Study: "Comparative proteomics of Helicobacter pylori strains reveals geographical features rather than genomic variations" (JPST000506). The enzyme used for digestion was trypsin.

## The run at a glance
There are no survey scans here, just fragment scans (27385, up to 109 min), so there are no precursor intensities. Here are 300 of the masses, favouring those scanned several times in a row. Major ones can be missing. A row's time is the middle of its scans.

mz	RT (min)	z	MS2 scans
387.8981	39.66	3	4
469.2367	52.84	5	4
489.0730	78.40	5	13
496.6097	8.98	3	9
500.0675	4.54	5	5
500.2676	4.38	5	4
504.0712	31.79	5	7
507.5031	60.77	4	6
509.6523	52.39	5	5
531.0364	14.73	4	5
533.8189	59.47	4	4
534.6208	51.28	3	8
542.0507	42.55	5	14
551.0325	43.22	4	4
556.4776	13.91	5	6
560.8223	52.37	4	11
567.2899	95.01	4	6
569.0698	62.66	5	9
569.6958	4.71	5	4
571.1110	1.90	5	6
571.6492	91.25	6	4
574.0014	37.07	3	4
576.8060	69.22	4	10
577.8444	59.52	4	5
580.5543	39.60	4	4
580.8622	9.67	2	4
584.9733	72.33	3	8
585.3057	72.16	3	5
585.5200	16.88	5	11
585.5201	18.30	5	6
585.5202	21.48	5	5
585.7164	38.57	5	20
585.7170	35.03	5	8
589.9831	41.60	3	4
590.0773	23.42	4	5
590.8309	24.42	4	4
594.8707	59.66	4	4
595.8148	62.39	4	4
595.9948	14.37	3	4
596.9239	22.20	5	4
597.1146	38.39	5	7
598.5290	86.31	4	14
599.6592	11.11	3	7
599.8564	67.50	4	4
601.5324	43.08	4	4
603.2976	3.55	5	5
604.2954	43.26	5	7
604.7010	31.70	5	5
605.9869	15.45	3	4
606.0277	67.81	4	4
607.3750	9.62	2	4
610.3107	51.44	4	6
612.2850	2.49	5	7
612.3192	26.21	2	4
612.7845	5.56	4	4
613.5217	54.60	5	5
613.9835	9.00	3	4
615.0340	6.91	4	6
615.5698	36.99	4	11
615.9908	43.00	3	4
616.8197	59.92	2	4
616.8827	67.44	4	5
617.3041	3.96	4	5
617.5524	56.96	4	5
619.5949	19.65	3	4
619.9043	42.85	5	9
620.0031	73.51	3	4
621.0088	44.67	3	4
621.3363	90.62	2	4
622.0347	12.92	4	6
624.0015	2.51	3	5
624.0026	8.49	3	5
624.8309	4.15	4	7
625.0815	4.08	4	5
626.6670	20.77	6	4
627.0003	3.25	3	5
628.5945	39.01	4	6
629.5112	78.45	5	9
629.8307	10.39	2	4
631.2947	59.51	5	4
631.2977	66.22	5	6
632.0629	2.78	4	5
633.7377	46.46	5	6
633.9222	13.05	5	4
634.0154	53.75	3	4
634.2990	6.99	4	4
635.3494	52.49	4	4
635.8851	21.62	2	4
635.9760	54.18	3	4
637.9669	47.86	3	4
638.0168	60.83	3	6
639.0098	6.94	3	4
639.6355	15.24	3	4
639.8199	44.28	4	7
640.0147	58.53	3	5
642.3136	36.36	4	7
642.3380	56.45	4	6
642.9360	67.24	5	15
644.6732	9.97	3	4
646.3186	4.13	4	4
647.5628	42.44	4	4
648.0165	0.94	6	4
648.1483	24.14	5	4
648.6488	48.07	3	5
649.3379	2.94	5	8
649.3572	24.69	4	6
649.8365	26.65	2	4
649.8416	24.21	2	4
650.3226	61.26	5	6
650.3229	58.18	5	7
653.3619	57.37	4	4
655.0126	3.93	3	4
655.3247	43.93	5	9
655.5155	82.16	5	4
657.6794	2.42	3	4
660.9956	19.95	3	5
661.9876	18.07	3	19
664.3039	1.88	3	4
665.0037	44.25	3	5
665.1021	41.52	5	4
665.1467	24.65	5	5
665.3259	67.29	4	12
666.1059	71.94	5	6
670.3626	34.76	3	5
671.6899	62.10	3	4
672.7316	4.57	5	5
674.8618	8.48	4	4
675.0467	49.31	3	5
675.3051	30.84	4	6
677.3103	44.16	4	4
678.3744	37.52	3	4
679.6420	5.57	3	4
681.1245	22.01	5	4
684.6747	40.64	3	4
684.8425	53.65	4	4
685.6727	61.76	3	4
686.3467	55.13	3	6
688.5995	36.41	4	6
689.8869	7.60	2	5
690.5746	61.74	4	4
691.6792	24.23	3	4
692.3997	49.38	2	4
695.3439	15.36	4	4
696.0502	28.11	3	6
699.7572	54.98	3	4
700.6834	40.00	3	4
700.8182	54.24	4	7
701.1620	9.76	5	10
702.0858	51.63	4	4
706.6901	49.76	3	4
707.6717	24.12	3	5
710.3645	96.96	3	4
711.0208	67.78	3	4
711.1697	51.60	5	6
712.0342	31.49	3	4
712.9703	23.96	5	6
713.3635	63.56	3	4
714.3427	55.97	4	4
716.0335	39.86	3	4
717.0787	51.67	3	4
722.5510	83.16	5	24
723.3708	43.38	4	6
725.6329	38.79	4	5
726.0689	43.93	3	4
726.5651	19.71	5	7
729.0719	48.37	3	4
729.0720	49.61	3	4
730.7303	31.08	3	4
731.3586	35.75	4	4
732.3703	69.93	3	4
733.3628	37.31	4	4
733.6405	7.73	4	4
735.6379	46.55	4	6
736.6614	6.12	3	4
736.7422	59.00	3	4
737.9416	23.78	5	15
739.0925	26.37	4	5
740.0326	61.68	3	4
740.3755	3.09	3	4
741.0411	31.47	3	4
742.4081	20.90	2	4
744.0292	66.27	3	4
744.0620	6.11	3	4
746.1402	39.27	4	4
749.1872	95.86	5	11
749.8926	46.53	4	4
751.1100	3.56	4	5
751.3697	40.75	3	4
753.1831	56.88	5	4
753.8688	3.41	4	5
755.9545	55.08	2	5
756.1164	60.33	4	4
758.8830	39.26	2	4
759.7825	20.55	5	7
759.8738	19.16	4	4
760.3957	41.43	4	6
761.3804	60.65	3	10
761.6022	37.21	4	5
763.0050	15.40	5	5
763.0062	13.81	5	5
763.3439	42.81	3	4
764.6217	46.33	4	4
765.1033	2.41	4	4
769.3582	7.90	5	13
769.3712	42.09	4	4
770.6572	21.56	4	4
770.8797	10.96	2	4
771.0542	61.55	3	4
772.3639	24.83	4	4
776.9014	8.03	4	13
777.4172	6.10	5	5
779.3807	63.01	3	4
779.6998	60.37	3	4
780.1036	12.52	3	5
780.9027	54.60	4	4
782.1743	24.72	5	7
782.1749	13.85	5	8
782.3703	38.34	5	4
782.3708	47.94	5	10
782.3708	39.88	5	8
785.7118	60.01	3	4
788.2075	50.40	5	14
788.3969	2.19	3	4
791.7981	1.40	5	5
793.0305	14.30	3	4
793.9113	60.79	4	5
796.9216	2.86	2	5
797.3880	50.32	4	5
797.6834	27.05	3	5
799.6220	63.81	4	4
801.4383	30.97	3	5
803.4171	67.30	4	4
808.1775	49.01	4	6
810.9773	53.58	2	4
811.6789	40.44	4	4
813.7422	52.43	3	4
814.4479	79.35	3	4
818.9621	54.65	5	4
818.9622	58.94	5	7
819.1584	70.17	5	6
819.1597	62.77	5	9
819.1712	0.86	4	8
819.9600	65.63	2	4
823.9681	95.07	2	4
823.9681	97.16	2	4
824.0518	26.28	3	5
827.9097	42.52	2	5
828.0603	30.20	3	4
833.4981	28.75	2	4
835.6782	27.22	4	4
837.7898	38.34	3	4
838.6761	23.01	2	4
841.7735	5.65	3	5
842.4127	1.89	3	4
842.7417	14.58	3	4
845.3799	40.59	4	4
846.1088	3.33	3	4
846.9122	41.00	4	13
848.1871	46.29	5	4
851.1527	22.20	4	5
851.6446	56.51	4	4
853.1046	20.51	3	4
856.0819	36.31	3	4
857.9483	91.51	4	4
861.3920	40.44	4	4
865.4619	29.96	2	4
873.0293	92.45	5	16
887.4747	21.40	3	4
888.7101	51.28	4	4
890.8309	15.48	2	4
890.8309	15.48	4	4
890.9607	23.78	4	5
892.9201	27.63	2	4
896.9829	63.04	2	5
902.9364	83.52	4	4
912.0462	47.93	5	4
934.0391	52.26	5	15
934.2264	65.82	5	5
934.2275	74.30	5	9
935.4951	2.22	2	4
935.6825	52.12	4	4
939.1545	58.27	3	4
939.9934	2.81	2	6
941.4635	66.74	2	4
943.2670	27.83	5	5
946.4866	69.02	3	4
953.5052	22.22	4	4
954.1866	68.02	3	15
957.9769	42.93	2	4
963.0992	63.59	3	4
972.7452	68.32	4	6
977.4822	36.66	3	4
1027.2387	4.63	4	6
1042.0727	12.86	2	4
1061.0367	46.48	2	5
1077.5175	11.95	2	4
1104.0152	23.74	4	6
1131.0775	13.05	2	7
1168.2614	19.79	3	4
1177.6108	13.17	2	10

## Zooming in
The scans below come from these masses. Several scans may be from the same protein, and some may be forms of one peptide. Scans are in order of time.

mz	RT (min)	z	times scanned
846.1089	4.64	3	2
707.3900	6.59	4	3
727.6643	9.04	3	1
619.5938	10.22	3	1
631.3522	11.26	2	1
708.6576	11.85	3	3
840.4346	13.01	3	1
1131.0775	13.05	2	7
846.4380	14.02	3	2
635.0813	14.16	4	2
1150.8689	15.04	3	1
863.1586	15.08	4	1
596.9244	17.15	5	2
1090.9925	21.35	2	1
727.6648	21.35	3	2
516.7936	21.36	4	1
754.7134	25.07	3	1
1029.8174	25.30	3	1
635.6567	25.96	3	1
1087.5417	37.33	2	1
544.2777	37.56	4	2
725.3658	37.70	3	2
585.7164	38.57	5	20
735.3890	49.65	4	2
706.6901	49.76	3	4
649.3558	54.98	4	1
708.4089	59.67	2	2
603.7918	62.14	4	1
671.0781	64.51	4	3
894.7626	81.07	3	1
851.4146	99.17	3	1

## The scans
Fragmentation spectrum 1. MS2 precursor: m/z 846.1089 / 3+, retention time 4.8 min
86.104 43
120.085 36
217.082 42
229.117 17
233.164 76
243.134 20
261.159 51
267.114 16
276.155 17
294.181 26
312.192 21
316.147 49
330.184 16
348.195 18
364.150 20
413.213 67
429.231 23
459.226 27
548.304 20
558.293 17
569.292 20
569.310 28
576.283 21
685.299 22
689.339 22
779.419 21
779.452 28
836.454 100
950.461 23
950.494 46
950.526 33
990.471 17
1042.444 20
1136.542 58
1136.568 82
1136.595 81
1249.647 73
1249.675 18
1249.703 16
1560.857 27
ID: LFSEVIESAPTILWNGPLGVHEK
Certainty: 0.50
Other contenders: LFSEVIESAPTIIWNGPLGVHEK - 0.50
The sequence fits with Ile and with Leu.
Source protein: Phosphoglycerate kinase (pgk, P56154)
Fragment assignments for the first candidate: y2 (276.155); y3 (413.213); y5 (569.310); y7 (779.452); y8 (836.454); y9 (950.494); y10 (1136.595); y11 (1249.675); y14 (1560.857); b2 (261.159); b3 (348.195); b3-18 (330.184); b4-18 (459.226); b5-18 (558.293); a2 (233.164); int. SE (217.082); int. EV (229.117); int. IE (243.134); int. PTI-18 (294.181); int. PTI (312.192); int. FSE (364.150)

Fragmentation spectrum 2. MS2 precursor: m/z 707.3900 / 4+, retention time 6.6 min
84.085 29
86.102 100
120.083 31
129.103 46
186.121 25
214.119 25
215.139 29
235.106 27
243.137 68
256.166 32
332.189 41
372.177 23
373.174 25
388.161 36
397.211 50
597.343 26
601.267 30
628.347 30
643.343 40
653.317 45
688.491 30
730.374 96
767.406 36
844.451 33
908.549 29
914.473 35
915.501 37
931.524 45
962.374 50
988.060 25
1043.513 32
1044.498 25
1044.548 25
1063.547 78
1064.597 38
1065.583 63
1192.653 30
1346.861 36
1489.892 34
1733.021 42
ID: KEIDSFYQAFNHPLRPLLLIVGGAK
Certainty: 0.60
Other contenders: something else - 0.40
Source protein: Phosphoglycerate kinase (pgk, P56154), if the peptide is right
Fragment assignments: y4 (332.189); y17(2+) (908.549); b3(2+) (186.121); y1-18 (129.103); imm F (120.083)

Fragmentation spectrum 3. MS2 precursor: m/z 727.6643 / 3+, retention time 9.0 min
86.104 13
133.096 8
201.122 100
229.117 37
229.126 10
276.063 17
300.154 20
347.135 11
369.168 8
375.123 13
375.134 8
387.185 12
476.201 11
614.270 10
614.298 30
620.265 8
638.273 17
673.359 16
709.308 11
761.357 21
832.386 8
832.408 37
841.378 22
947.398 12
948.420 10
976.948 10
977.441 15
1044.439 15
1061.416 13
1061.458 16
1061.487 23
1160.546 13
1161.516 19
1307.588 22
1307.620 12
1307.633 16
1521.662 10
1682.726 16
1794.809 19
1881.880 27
ID: DLASLC[+57.0215]DVFVNDAFGTSH[+57.0215]R
Certainty: 0.70
Other contenders: something else - 0.30
Source protein: Phosphoglycerate kinase (pgk, P56154), if the peptide is right
Fragment assignments: y5 (614.298); y6 (761.357); y7 (832.408); y9 (1061.487); y10 (1160.546); y11 (1307.620); y14(2+) (841.378); y15 (1794.809); y16 (1881.880); y17(2+) (976.948); b2 (229.117); b3 (300.154); b4 (387.185); y9-17 (1044.439); a2 (201.122); int. C[+57.0215]D (276.063); int. C[+57.0215]DV (375.134); y17(2+) isotope (977.441)

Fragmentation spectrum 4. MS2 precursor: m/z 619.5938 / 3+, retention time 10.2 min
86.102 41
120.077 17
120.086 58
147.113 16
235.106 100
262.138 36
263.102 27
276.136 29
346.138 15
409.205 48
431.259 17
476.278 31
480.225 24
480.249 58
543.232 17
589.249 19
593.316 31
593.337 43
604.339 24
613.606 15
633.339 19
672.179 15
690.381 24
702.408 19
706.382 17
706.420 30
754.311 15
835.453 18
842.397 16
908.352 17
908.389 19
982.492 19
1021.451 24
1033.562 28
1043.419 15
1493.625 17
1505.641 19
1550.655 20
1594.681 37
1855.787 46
ID: no reliable match

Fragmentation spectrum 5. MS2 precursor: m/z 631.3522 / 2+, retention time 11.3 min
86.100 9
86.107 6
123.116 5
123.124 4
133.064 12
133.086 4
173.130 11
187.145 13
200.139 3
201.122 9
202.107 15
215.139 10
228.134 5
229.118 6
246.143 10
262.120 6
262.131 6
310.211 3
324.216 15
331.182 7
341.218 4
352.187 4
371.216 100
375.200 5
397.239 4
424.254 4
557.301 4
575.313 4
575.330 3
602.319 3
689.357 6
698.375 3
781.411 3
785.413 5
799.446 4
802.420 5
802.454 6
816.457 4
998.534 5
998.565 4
ID: TVFNLNLITLN
Certainty: 0.99
Other contenders: none
Source protein: Tol-Pal system protein TolB (tolB, O25751)
Fragment assignments: y2 (246.143); b2 (201.122); b5 (575.313); b6 (689.357); y2-18 (228.134); y2-17 (229.118); b5-18 (557.301); b7-17 (785.413); b9-18 (998.565); a2 (173.130)

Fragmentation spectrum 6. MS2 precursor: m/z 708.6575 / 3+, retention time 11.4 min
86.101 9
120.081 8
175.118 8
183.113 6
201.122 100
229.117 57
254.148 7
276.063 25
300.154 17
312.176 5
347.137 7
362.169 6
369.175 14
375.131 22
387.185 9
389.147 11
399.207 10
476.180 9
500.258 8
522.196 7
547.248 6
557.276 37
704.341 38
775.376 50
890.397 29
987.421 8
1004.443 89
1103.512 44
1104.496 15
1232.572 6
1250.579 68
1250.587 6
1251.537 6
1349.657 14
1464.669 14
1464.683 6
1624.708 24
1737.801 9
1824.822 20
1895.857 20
ID: DLASLC[+57.0215]DVFVNDAFGTSHR
Certainty: 0.99
Other contenders: none
Source protein: Phosphoglycerate kinase (pgk, P56154)
Fragment assignments: y1 (175.118); y2 (312.176); y3 (399.207); y4 (500.258); y5 (557.276); y6 (704.341); y7 (775.376); y8 (890.397); y9 (1004.443); y10 (1103.512); y11 (1250.587); y12 (1349.657); y13 (1464.683); y15 (1737.801); y16 (1824.822); y17 (1895.857); b2 (229.117); b3 (300.154); b4 (387.185); b15 (1624.708); y9-17 (987.421); y11-18 (1232.572); b4-18 (369.175); a2 (201.122); int. C[+57.0215]D (276.063); int. DVF (362.169); int. C[+57.0215]DV (375.131); int. LC[+57.0215]D (389.147); int. SLC[+57.0215]D (476.180); int. C[+57.0215]DVF (522.196); imm F (120.081)

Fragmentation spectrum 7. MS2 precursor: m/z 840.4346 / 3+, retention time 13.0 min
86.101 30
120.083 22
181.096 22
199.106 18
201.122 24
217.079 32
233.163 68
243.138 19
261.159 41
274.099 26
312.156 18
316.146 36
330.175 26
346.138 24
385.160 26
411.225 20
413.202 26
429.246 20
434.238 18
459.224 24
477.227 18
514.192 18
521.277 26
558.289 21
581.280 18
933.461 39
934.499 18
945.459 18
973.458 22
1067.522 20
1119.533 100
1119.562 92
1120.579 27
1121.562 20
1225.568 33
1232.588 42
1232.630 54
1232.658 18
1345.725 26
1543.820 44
ID: LFSEVIESAPTILWN[-17.0265]GPLGVHEK
Certainty: 0.20
Other contenders: LFSEVIESAPTIIWN[-17.0265]GPLGVHEK - 0.20; something else - 0.60
The sequence fits with Ile and with Leu.
Source protein: Phosphoglycerate kinase (pgk, P56154), if the peptide is right
Fragment assignments for the first candidate: y9 (933.461); y10 (1119.562); y11 (1232.630); y12 (1345.725); y14 (1543.820); b2 (261.159); b4 (477.227); y21-17(2+) (1121.562); b3-18 (330.175); b4-18 (459.224); b5-18 (558.289); a2 (233.163); int. PT-18 (181.096); int. PT (199.106); int. SE (217.079); int. SEV (316.146); imm F (120.083)

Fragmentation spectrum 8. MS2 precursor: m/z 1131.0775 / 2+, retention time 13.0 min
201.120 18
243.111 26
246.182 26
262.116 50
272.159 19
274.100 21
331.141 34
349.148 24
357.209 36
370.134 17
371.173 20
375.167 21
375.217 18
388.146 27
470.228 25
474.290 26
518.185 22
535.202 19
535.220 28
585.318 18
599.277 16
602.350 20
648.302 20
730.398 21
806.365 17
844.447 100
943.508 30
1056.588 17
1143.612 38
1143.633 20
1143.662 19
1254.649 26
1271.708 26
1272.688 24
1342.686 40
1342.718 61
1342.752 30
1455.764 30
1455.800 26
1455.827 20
ID: FNSADISALAQSLVNQQVEVK
Certainty: 0.99
Other contenders: none
Source protein: DUF1523 domain-containing protein (C2R72_00290, A0A2T6VYL2)
Fragment assignments: y2 (246.182); y3 (375.217); y4 (474.290); y5 (602.350); y6 (730.398); y7 (844.447); y8 (943.508); y9 (1056.588); y10 (1143.633); y11 (1271.708); y12 (1342.718); y13 (1455.827); b2 (262.116); b3 (349.148); b5 (535.220); b6 (648.302); b8 (806.365); y3-18 (357.209); y5-17 (585.318); y11-17 (1254.649); b3-18 (331.141); b5-17 (518.185); int. ISA (272.159); int. SAD (274.100); int. NSAD (388.146)

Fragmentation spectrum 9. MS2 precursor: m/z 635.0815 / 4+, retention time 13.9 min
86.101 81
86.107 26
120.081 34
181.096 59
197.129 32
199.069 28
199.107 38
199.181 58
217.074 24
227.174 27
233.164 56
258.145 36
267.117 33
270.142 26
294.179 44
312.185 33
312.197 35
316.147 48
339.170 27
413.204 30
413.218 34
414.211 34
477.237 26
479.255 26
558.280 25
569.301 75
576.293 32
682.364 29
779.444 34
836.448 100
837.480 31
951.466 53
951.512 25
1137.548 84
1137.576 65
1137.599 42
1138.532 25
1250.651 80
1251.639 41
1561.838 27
ID: LFSEVIESAPTILWN[+0.9840]GPLGVHEK
Certainty: 0.45
Other contenders: LFSEVIESAPTIIWN[+0.9840]GPLGVHEK - 0.45
The sequence fits with Ile and with Leu.
Source protein: Phosphoglycerate kinase (pgk, P56154)
Fragment assignments for the first candidate: y3 (413.218); y5 (569.301); y7 (779.444); y8 (836.448); y10 (1137.576); y11 (1250.651); y12(2+) (682.364); y14 (1561.838); b4 (477.237); b5 (576.293); y2-18 (258.145); a2 (233.164); int. APT (270.142); int. SEV (316.147); imm F (120.081)

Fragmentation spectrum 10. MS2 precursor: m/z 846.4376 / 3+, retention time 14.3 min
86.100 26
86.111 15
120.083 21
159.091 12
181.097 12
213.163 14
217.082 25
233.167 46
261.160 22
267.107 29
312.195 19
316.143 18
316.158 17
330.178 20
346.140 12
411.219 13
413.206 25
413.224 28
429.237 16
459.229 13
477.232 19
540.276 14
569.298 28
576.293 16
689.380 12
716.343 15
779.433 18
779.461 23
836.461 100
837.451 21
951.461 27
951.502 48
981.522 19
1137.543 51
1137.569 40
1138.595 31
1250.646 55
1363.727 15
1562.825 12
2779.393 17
ID: LFSEVIESAPTILWN[+0.9840]GPLGVHEK
Certainty: 0.50
Other contenders: LFSEVIESAPTIIWN[+0.9840]GPLGVHEK - 0.50
The sequence fits with Ile and with Leu.
Source protein: Phosphoglycerate kinase (pgk, P56154)
Fragment assignments for the first candidate: y3 (413.206); y5 (569.298); y7 (779.433); y8 (836.461); y9 (951.502); y10 (1137.569); y11 (1250.646); y12 (1363.727); y18(2+) (981.522); b2 (261.160); b4 (477.232); b5 (576.293); b6 (689.380); b3-18 (330.178); b4-18 (459.229); a2 (233.167); int. SE (217.082); int. HE (267.107); imm F (120.083); imm W (159.091)

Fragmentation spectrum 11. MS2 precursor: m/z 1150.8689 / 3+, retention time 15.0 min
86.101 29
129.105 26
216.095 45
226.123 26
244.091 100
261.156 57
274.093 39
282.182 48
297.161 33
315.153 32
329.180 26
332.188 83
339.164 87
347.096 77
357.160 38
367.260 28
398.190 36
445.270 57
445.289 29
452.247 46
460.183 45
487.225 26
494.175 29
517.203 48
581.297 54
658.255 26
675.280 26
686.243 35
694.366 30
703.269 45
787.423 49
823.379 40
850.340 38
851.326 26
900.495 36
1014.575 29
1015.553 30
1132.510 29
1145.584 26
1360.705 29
ID: GELC[+57.0215]DEFPLAIWQTGSGTQTNMNLNEVIANK
Certainty: 0.90
Other contenders: none
Source protein: a variant or close relative of Fumarate hydratase class II (fumC, Q9ZJQ9)
Fragment assignments: y2 (261.156); y3 (332.188); y4 (445.270); y7 (787.423); y9 (1014.575); y10 (1145.584); y12 (1360.705); b4 (460.183); b7 (851.326); b10 (1132.510); b6-18 (686.243); int. PLA (282.182)

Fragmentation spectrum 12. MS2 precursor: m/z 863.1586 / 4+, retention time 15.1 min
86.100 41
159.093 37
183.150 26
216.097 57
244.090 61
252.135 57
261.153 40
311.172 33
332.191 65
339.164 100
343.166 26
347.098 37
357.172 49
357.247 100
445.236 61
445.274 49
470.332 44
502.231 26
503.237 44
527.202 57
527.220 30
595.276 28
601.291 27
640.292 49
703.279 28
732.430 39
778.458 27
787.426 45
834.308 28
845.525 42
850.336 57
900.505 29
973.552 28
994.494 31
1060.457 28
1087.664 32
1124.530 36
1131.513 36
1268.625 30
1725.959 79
ID: [+57.0215]-GELC[+57.0215]GEFPLAIWQTGSGTQTNMNLNEVIANK
Certainty: 0.35
Other contenders: something else - 0.65
Source protein: Fumarate hydratase class II (fumC, Q9ZJQ9), if the peptide is right
Fragment assignments: y2 (261.153); y3 (332.191); y4 (445.274); y7 (787.426); y8 (900.505); b2 (244.090); b3 (357.172); b6 (703.279); b7 (850.336); b9 (1060.457); b10 (1131.513); b3-18 (339.164); a2 (216.097); int. C[+57.0215]GE (347.098); imm W (159.093)

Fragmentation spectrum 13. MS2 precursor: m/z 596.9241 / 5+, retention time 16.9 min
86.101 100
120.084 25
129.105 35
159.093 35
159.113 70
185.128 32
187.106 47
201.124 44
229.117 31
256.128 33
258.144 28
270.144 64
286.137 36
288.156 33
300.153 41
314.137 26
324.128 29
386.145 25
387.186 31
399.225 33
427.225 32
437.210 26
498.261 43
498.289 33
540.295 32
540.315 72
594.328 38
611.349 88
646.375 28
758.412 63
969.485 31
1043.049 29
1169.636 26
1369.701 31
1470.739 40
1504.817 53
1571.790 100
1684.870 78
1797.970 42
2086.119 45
ID: IALQNAVSVSSLLLTTEATVH[+57.0215]EIKEEK
Certainty: 0.30
Other contenders: IALQNAVSVSSLLLTTEATVHE[+57.0215]IKEEK - 0.10; something else - 0.60
The fragments leave the site open.
Source protein: Chaperonin GroEL (groEL, P42383), if the peptide is right
Fragment assignments for the first candidate: y5 (646.375); y7 (969.485); y9 (1169.636); y11 (1369.701); y12 (1470.739); y13 (1571.790); y14 (1684.870); y15 (1797.970); y18(2+) (1043.049); b2 (185.128); b5 (540.315); b6 (611.349); y2-18 (258.144); y3-18 (387.186); b6-17 (594.328); int. VS-28 (159.113); int. VS (187.106); int. SL (201.124); int. SSL-18 (270.144); int. SSL (288.156); int. H[+57.0215]E (324.128); int. ALQN (427.225)

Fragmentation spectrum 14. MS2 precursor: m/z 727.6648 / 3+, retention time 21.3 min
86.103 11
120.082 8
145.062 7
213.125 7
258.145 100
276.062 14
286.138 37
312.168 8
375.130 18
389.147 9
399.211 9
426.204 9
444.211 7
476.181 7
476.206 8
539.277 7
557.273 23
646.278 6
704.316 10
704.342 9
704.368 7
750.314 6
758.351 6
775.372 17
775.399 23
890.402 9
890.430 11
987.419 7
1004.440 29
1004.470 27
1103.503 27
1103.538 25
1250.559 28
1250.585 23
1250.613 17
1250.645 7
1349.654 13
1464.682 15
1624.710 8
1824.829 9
Relative to scan 6, this peptide measures about 57.02 Da heavier. The peaks in common include that scan's y6, y7, y8, y9, y11, y12, y13 and y16. Moved by the same mass: scan 6's b2 to 286.138, b4 to 444.211.
ID: [+57.0215]-DLASLC[+57.0215]DVFVNDAFGTSHR
Certainty: 0.70
Other contenders: something else - 0.30
Source protein: Phosphoglycerate kinase (pgk, P56154), if the peptide is right
Fragment assignments: y3 (399.211); y5 (557.273); y6 (704.342); y7 (775.372); y8 (890.402); y9 (1004.440); y10 (1103.538); y11 (1250.585); y12 (1349.654); y13 (1464.682); y16 (1824.829); b2 (286.138); b4 (444.211); b14 (1624.710); y7-17 (758.351); y9-17 (987.419); b4-18 (426.204); b5-18 (539.277); a1 (145.062); a2 (258.145); int. C[+57.0215]D (276.062); int. C[+57.0215]DV (375.130); int. LC[+57.0215]D (389.147); int. SLC[+57.0215]D (476.181); imm F (120.082)

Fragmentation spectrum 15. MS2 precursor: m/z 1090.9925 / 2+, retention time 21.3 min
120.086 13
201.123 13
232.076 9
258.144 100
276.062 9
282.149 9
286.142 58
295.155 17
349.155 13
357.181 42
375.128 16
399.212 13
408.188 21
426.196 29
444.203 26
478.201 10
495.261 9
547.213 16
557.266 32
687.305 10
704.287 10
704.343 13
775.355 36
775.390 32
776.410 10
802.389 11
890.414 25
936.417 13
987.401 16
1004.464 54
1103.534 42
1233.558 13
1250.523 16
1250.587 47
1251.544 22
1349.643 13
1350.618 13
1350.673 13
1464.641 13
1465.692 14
Compared with scan 6, this peptide measures about 57.02 Da heavier. The peaks in common include scan 6's y3, y6, y7, y8, y9, y10, y11 and y12. Moved by the same mass: that scan's b2 to 286.142, b3 to 357.181, b4 to 444.203.
ID: [+57.0215]-DLASLC[+57.0215]DVFVNDAFGTSHR
Certainty: 0.60
Other contenders: D[+57.0215]LASLC[+57.0215]DVFVNDAFGTSHR - 0.10; something else - 0.30
The fragments leave the site open.
Source protein: Phosphoglycerate kinase (pgk, P56154), if the peptide is right
Fragment assignments for the first candidate: y3 (399.212); y6 (704.343); y7 (775.390); y8 (890.414); y9 (1004.464); y10 (1103.534); y11 (1250.587); y12 (1349.643); b2 (286.142); b3 (357.181); b4 (444.203); y2-17 (295.155); y11-17 (1233.558); b4-18 (426.196); a2 (258.144); int. SL (201.123)

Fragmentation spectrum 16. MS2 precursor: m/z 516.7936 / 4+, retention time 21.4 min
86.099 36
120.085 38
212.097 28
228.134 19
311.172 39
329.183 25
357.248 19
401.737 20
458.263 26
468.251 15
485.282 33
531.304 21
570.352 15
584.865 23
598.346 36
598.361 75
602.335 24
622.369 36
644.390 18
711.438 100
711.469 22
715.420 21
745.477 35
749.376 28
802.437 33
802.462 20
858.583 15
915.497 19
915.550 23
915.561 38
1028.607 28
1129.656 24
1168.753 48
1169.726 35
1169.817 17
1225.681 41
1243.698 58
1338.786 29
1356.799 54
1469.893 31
ID: INLFNM[+15.9949]FPNVIFLKPLK
Certainty: 0.70
Other contenders: INLFNM[+15.9949]FPNVIFIKPLK - 0.20
The sequence fits with Ile and with Leu.
Source protein: DUF1523 domain-containing protein (C2R72_00290, A0A2T6VYL2)
Fragment assignments for the first candidate: y3 (357.248); y7 (858.583); y10 (1168.753); y10(2+) (584.865); b2 (228.134); b5 (602.335); b6 (749.376)
Likely co-fragmented peptide: KLNEIILNTILSALNNRK [z=4] - y4 (531.304); b5 (598.361); b6 (711.438); y6 (715.420); y12 (1356.799); y13 (1469.893)

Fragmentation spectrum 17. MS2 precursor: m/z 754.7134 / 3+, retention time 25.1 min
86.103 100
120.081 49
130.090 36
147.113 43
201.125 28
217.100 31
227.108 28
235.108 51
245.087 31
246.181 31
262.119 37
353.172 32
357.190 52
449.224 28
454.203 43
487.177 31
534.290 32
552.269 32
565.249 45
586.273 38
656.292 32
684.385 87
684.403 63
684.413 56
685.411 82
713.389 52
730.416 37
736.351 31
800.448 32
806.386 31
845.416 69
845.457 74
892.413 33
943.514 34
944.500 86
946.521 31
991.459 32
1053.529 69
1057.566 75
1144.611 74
Relative to scan 8, the neutral mass is about 0.98 Da heavier. The peaks in common include that scan's b2 and y2. Moved by the same mass: scan 8's y8 to 944.500, y10 to 1144.611.
ID: FNSADISALAQSLVN[+0.9840]QQVEVK
Certainty: 0.80
Other contenders: something else - 0.20
Source protein: DUF1523 domain-containing protein (C2R72_00290, A0A2T6VYL2), if the peptide is right
Fragment assignments: y1 (147.113); y2 (246.181); y6 (730.416); y8 (944.500); y10 (1144.611); b2 (262.119); y6-17 (713.389); y6-17(2+) (357.190); imm F (120.081)

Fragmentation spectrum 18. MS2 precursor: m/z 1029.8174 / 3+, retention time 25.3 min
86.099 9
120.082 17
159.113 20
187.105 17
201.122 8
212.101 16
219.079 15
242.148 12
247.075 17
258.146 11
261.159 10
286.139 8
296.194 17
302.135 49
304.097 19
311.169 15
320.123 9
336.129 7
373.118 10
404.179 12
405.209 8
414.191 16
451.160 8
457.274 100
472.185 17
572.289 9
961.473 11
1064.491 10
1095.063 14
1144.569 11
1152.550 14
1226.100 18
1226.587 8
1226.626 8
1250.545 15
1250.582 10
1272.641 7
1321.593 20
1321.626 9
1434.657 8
ID: SVDMGFFS[+27.9949]GIQLAGETFQSTLRDDPNVK
Certainty: 0.40
Other contenders: something else - 0.60
Source protein: Adhesin (alpA, A0PAQ8), if the peptide is right
Fragment assignments: y4 (457.274); y5 (572.289); y10 (1144.569); y11 (1272.641); y20(2+) (1095.063); y21(2+) (1152.550); y22(2+) (1226.100); b2 (187.105); b3 (302.135); b5-18 (472.185); a2 (159.113); int. PN (212.101); int. IQ (242.148); int. S[+27.9949]GI (286.139); int. PNV (311.169); int. FS[+27.9949]G (320.123); int. DMGF (451.160); imm L/I (86.099); imm F (120.082)

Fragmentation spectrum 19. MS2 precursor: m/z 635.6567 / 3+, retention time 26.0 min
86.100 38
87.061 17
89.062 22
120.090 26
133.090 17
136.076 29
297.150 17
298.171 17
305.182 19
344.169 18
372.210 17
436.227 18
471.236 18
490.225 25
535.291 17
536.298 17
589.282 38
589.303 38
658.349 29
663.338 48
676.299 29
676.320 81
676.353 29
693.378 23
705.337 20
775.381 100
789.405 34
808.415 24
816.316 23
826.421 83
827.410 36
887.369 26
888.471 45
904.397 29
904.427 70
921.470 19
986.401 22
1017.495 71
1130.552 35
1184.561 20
ID: RVN[+0.9840]SSLMDLLVSVEEGR
Certainty: 0.90
Other contenders: none
Source protein: Outer membrane protein assembly factor BamA (bamA, O25369)
Fragment assignments: y4 (490.225); y5 (589.303); y6 (676.320); y7 (775.381); y8 (888.471); b6 (658.349); b7 (789.405); b8 (904.427); b9 (1017.495); y8-17(2+) (436.227)

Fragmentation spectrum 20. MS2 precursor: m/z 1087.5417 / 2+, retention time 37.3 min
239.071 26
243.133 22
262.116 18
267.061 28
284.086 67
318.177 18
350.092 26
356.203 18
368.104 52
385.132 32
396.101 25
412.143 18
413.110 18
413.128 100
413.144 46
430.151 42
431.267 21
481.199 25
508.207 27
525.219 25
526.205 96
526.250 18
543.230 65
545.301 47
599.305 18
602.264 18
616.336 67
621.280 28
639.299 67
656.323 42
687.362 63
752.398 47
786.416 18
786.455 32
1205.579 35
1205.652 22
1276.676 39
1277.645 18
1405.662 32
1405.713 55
ID: QD[+57.0215]ELLLEAFNSAVAANIGNK
Certainty: 0.40
Other contenders: [+57.0215]-QDELLLEAFNSAVAANIGNK - 0.20; QDE[+57.0215]LLLEAFNSAVAANIGNK - 0.10; something else - 0.30
The fragments leave the site open.
Source protein: Adhesin (alpA, A0PAQ8), if the peptide is right
Fragment assignments for the first candidate: y3 (318.177); y4 (431.267); y5 (545.301); y6 (616.336); y8 (786.455); y13 (1276.676); y14 (1405.713); b3 (430.151); b4 (543.230); b5 (656.323); y6-17 (599.305); b2-17 (284.086); b3-18 (412.143); b3-17 (413.128); b4-17 (526.205); b5-17 (639.299); int. EL (243.133); int. FN (262.116)

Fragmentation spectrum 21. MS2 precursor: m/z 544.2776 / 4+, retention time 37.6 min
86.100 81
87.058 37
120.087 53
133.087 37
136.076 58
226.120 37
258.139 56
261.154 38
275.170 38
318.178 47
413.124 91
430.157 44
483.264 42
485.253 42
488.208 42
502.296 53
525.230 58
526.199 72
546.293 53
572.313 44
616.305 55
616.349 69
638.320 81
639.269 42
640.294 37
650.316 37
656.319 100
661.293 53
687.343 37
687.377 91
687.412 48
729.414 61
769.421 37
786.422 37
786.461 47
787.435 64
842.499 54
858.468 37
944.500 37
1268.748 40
ID: [+57.0215]-QDELLLEAFNSAVAANIGNK
Certainty: 0.30
Other contenders: something else - 0.70
Source protein: Adhesin (alpA, A0PAQ8), if the peptide is right
Fragment assignments: y2 (261.154); y3 (318.178); y6 (616.349); y7 (687.377); y8 (786.461); y10 (944.500); b3 (430.157); b5 (656.319); b6 (769.421); b3-17 (413.124); b4-18 (525.230); b5-18 (638.320)

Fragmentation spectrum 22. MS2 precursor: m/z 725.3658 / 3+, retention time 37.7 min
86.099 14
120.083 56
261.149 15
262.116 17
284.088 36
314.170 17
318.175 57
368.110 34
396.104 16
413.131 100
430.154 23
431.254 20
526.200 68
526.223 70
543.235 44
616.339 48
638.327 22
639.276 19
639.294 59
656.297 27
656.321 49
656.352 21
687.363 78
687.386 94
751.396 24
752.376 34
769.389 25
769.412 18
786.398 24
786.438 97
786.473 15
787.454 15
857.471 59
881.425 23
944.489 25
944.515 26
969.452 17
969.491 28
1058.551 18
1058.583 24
ID: [+57.0215]-QDELLLEAFNSAVAANIGNK
Certainty: 0.50
Other contenders: QD[+57.0215]ELLLEAFNSAVAANIGNK - 0.15; QDE[+57.0215]LLLEAFNSAVAANIGNK - 0.05; something else - 0.30
The fragments leave the site open.
Source protein: Adhesin (alpA, A0PAQ8), if the peptide is right
Fragment assignments for the first candidate: y2 (261.149); y3 (318.175); y4 (431.254); y6 (616.339); y7 (687.386); y8 (786.438); y9 (857.471); y10 (944.515); y11 (1058.551); b3 (430.154); b4 (543.235); b5 (656.321); b6 (769.412); b8 (969.491); b2-17 (284.088); b3-17 (413.131); b4-17 (526.223); b5-17 (639.294); b6-18 (751.396); b6-17 (752.376); b7-17 (881.425); int. FN (262.116); int. LEA (314.170); imm L/I (86.099); imm F (120.083)

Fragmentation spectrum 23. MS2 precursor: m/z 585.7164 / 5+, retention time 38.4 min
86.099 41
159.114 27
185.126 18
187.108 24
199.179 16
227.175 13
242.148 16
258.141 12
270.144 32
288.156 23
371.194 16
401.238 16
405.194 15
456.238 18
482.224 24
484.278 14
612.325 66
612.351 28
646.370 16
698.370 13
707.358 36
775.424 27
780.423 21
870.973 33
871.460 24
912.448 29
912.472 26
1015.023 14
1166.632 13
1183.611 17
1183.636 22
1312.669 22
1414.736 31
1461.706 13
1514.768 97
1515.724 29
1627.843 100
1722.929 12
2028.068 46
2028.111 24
ID: IALQN[+0.9840]AVSVSSLLLTTEATVHEIKEEK
Certainty: 0.70
Other contenders: IALQ[+0.9840]NAVSVSSLLLTTEATVHEIKEEK - 0.25
The fragments leave the site open.
Source protein: Chaperonin GroEL (groEL, P42383)
Fragment assignments for the first candidate: y3 (405.194); y5 (646.370); y6 (775.424); y7 (912.472); y10 (1183.636); y11 (1312.669); y12(2+) (707.358); y13 (1514.768); y14 (1627.843); y15(2+) (870.973); y18 (2028.068); b2 (185.126); b6 (612.325); y2-18 (258.141); y12-18(2+) (698.370); y15-18 (1722.929); b8-18 (780.423); b12-18 (1166.632); int. VS (187.108); int. LL-28 (199.179); int. LL (227.175); int. LQ (242.148); int. SSL-18 (270.144); int. SSL (288.156); int. SSLL (401.238)

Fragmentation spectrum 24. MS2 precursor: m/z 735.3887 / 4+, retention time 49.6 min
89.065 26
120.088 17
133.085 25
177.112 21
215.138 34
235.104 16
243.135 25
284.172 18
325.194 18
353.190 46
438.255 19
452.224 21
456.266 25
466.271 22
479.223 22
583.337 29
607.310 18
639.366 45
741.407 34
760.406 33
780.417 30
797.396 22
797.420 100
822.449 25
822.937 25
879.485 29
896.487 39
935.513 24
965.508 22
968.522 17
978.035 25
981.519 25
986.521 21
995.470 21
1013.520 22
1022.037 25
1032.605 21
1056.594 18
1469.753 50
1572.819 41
ID: [-17.0265]-QQILESLEHLRELAIGGTAVGTGLNAHK
Certainty: 0.90
Other contenders: none
Source protein: Fumarate hydratase class II (fumC, Q9ZJQ9)
Fragment assignments: y2 (284.172); y6 (639.366); y8 (797.420); y9 (896.487); b4 (466.271); b13 (1572.819); b14(2+) (822.449); b18(2+) (986.521); b19(2+) (1022.037); y4-17 (452.224); y9-17 (879.485); b18-17(2+) (978.035); b19-17(2+) (1013.520); a3 (325.194)

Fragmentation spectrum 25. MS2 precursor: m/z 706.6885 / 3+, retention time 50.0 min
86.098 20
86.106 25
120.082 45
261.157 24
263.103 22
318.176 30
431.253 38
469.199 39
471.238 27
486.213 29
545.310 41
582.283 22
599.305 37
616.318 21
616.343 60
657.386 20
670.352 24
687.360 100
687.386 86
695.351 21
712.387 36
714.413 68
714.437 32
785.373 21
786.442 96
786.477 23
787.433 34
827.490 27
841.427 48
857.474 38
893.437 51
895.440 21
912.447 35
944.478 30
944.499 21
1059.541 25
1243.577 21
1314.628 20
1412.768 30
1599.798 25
ID: QDELLLEAFN[+0.9840]SAVAANIGNK
Certainty: 0.95
Other contenders: none
Source protein: Adhesin (alpA, A0PAQ8)
Fragment assignments: y2 (261.157); y3 (318.176); y4 (431.253); y5 (545.310); y6 (616.343); y7 (687.386); y8 (786.442); y9 (857.474); y10 (944.499); b4 (486.213); b5 (599.305); b6 (712.387); b7 (841.427); b9 (1059.541); y7-17 (670.352); b4-17 (469.199); b5-17 (582.283); b6-17 (695.351); b8-17 (895.440); b11-18 (1243.577); b12-18 (1314.628); int. FN[+0.9840] (263.103); imm L/I (86.098); imm F (120.082)

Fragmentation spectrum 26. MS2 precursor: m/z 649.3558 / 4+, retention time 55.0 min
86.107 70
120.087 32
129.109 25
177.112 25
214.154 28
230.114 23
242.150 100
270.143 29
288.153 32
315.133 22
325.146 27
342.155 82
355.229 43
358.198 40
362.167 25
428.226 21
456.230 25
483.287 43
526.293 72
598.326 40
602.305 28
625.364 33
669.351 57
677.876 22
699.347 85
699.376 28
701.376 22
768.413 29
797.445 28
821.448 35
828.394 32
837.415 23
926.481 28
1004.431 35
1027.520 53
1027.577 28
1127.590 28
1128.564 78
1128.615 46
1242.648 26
ID: [+57.0215]-IALQNAVSVSSLLLTTEATVHEIK
Certainty: 0.40
Other contenders: something else - 0.60
Source protein: Chaperonin GroEL (groEL, P42383), if the peptide is right
Fragment assignments: y4 (526.293); y5 (625.364); y7 (797.445); y8 (926.481); y9 (1027.520); y10 (1128.564); y12(2+) (677.876); y15(2+) (821.448); b2 (242.150); b3 (355.229); b4 (483.287); b11 (1127.590); a2 (214.154); int. SSL-18 (270.143); int. SSL (288.153)

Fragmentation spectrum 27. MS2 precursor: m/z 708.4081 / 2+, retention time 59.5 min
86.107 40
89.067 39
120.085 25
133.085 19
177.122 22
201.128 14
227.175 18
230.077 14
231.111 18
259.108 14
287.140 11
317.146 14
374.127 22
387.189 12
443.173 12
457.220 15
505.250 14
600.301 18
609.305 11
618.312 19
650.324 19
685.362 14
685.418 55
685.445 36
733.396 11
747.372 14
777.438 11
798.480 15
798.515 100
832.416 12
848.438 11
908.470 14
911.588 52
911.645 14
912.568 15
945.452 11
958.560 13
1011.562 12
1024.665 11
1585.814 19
ID: EFDILIGINLLR
Certainty: 0.90
Other contenders: none
Source protein: UvrABC system protein B (uvrB, P94846)
Fragment assignments: y6 (685.445); y7 (798.515); y8 (911.588); b5 (618.312); b2-18 (259.108); b5-18 (600.301)

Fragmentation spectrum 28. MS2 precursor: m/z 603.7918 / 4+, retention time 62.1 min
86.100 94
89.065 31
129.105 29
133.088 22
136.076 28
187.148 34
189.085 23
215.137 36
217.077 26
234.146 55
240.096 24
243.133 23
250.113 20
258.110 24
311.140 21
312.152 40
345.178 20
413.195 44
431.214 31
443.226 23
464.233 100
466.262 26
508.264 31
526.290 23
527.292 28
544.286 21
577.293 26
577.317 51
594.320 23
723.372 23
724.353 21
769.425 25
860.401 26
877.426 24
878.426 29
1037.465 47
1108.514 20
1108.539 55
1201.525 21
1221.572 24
ID: DTITLLEQAINYC[+57.0215]DNAITESK
Certainty: 0.45
Other contenders: DTLTLLEQAINYC[+57.0215]DNAITESK - 0.45
The sequence fits with Ile and with Leu.
Source protein: DNA polymerase III subunit gamma/tau (dnaX, A0AB36S1S1)
Fragment assignments for the first candidate: y2 (234.146); y4 (464.233); y5 (577.317); y8 (877.426); y9 (1037.465); b4 (431.214); y3-18 (345.178); y8-17 (860.401); b3-18 (312.152); b4-18 (413.195); b5-18 (526.290); a2 (189.085); imm Y (136.076)

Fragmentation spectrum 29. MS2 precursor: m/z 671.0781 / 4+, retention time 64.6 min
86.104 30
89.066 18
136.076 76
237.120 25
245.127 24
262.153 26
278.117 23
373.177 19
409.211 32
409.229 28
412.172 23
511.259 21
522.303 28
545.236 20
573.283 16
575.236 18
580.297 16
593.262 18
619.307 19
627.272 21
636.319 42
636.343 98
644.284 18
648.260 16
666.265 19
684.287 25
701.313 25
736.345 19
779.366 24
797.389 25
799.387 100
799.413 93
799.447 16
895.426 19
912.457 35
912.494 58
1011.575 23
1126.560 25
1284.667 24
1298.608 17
ID: STQNNVGLYTYGVGTDVLYNIFSR
Certainty: 0.90
Other contenders: none
Source protein: Adhesin (alpA, A0PAQ8)
Fragment assignments: y2 (262.153); y3 (409.211); y4 (522.303); y5 (636.343); y6 (799.413); y7 (912.494); y8 (1011.575); y11 (1284.667); b5 (545.236); b7 (701.313); b12 (1298.608); y2-17 (245.127); b6-17 (627.272); b7-17 (684.287); b8-17 (797.389); imm Y (136.076)

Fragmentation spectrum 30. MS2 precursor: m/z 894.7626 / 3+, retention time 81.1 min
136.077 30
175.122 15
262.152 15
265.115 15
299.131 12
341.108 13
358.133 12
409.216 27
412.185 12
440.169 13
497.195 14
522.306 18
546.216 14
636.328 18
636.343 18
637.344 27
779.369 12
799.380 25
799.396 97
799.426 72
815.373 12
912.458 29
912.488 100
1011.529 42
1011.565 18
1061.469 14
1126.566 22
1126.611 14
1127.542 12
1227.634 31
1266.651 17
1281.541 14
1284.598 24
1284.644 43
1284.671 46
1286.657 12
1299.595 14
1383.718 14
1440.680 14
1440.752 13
Against scan 29, this peptide measures about 0.98 Da heavier. Recurring here: scan 29's y2, y3, y4, y5, y6, y7, y8 and y11. Moved by the same mass: that scan's b5 to 546.216, b12 to 1299.595.
ID: STQNN[+0.9840]VGLYTYGVGTDVLYNIFSR
Certainty: 0.65
Other contenders: STQN[+0.9840]NVGLYTYGVGTDVLYNIFSR - 0.30
The fragments leave the site open.
Source protein: Adhesin (alpA, A0PAQ8)
Fragment assignments for the first candidate: y1 (175.122); y2 (262.152); y3 (409.216); y4 (522.306); y5 (636.343); y6 (799.396); y7 (912.488); y8 (1011.565); y9 (1126.611); y10 (1227.634); y11 (1284.671); y12 (1383.718); y13 (1440.752); y20(2+) (1126.566); b5 (546.216); b12 (1299.595); y11-18 (1266.651); b3-18 (299.131); imm Y (136.077)

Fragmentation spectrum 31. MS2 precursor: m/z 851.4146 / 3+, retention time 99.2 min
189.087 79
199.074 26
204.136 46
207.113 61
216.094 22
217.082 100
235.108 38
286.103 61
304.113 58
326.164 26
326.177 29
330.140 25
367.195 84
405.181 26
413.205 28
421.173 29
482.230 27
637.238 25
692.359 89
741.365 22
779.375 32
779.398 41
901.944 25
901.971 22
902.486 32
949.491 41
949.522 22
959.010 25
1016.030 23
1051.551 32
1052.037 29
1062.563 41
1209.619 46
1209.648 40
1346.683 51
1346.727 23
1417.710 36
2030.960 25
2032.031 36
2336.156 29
ID: SESFADIGQSIAHFLGLSPLDYGK
Certainty: 0.99
Other contenders: none
Source protein: Phosphopentomutase (deoB, A0A377RYI6)
Fragment assignments: y2 (204.136); y3 (367.195); y4 (482.230); y6 (692.359); y7 (779.398); y9 (949.491); y10 (1062.563); y11 (1209.648); y12 (1346.727); y17(2+) (901.971); y19(2+) (1016.030); y20(2+) (1051.551); y22 (2336.156); b2 (217.082); b3 (304.113); b6 (637.238); y18-18(2+) (949.522); b2-18 (199.074); b3-18 (286.103); a2 (189.087); int. SF-28 (207.113); int. SF (235.108); int. SPLD (413.205); int. SFAD (421.173)

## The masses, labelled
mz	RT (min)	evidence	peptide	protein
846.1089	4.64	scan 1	LFSEVIESAPTILWNGPLGVHEK (I or L uncertain)	pgk
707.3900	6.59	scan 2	KEIDSFYQAFNHPLRPLLLIVGGAK (uncertain)	pgk, if the peptide is right
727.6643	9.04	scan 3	DLASLC[+57.0215]DVFVNDAFGTSH[+57.0215]R (uncertain)	pgk, if the peptide is right
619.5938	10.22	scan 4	unlabelled	-
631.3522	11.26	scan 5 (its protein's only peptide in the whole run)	TVFNLNLITLN	tolB (rests on one peptide)
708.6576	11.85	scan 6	DLASLC[+57.0215]DVFVNDAFGTSHR	pgk
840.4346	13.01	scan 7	LFSEVIESAPTILWN[-17.0265]GPLGVHEK (only a guess)	pgk, if the peptide is right
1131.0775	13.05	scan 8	FNSADISALAQSLVNQQVEVK	DUF1523 domain-containing protein (A0A2T6VYL2)
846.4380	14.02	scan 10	LFSEVIESAPTILWN[+0.9840]GPLGVHEK (I or L uncertain)	pgk
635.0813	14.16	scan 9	LFSEVIESAPTILWN[+0.9840]GPLGVHEK (I or L uncertain)	pgk
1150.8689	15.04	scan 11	GELC[+57.0215]DEFPLAIWQTGSGTQTNMNLNEVIANK	a variant or close relative of fumC
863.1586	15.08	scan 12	[+57.0215]-GELC[+57.0215]GEFPLAIWQTGSGTQTNMNLNEVIANK (only a guess)	fumC, if the peptide is right
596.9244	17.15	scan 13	IALQNAVSVSSLLLTTEATVH[+57.0215]EIKEEK (only a guess)	groEL, if the peptide is right
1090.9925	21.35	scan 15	[+57.0215]-DLASLC[+57.0215]DVFVNDAFGTSHR (uncertain)	pgk, if the peptide is right
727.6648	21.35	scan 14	[+57.0215]-DLASLC[+57.0215]DVFVNDAFGTSHR (uncertain)	pgk, if the peptide is right
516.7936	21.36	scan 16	INLFNM[+15.9949]FPNVIFLKPLK (I or L uncertain)	DUF1523 domain-containing protein (A0A2T6VYL2)
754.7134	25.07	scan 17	FNSADISALAQSLVN[+0.9840]QQVEVK (uncertain)	DUF1523 domain-containing protein (A0A2T6VYL2), if the peptide is right
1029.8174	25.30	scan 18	SVDMGFFS[+27.9949]GIQLAGETFQSTLRDDPNVK (only a guess)	alpA, if the peptide is right
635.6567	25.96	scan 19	RVN[+0.9840]SSLMDLLVSVEEGR	bamA
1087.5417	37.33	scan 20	QD[+57.0215]ELLLEAFNSAVAANIGNK (only a guess)	alpA, if the peptide is right
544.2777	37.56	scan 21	[+57.0215]-QDELLLEAFNSAVAANIGNK (only a guess)	alpA, if the peptide is right
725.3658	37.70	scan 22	[+57.0215]-QDELLLEAFNSAVAANIGNK (only a guess)	alpA, if the peptide is right
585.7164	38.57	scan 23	IALQN[+0.9840]AVSVSSLLLTTEATVHEIKEEK (site uncertain)	groEL
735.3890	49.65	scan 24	[-17.0265]-QQILESLEHLRELAIGGTAVGTGLNAHK	fumC
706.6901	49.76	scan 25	QDELLLEAFN[+0.9840]SAVAANIGNK	alpA
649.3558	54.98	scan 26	[+57.0215]-IALQNAVSVSSLLLTTEATVHEIK (only a guess)	groEL, if the peptide is right
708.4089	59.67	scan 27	EFDILIGINLLR	uvrB
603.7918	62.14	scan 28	DTITLLEQAINYC[+57.0215]DNAITESK (I or L uncertain)	dnaX
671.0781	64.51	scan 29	STQNNVGLYTYGVGTDVLYNIFSR	alpA
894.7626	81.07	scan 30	STQNN[+0.9840]VGLYTYGVGTDVLYNIFSR (site uncertain)	alpA
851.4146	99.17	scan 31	SESFADIGQSIAHFLGLSPLDYGK	deoB

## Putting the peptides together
- Scans 1, 6, 9 and 10: 2 peptides of Phosphoglycerate kinase (pgk, P56154). These scans cover residues 140-158 and 310-332 of its 402 residues. Scans 2, 3, 7, 14 and 15 may belong here too.
- Scans 8 and 16: 2 peptides of DUF1523 domain-containing protein (C2R72_00290, A0A2T6VYL2). These scans cover residues 97-117 and 123-139 of its 177 residues. Scan 17 may belong here too.
- Scans 11 and 24: 2 peptides of Fumarate hydratase class II (fumC, Q9ZJQ9) or of its close relatives. Scan 12 may belong here too.
- Scans 25, 29 and 30: 2 peptides of Adhesin (alpA, A0PAQ8). These scans cover residues 232-251 and 387-410 of its 517 residues. Scans 18, 20, 21 and 22 may belong here too.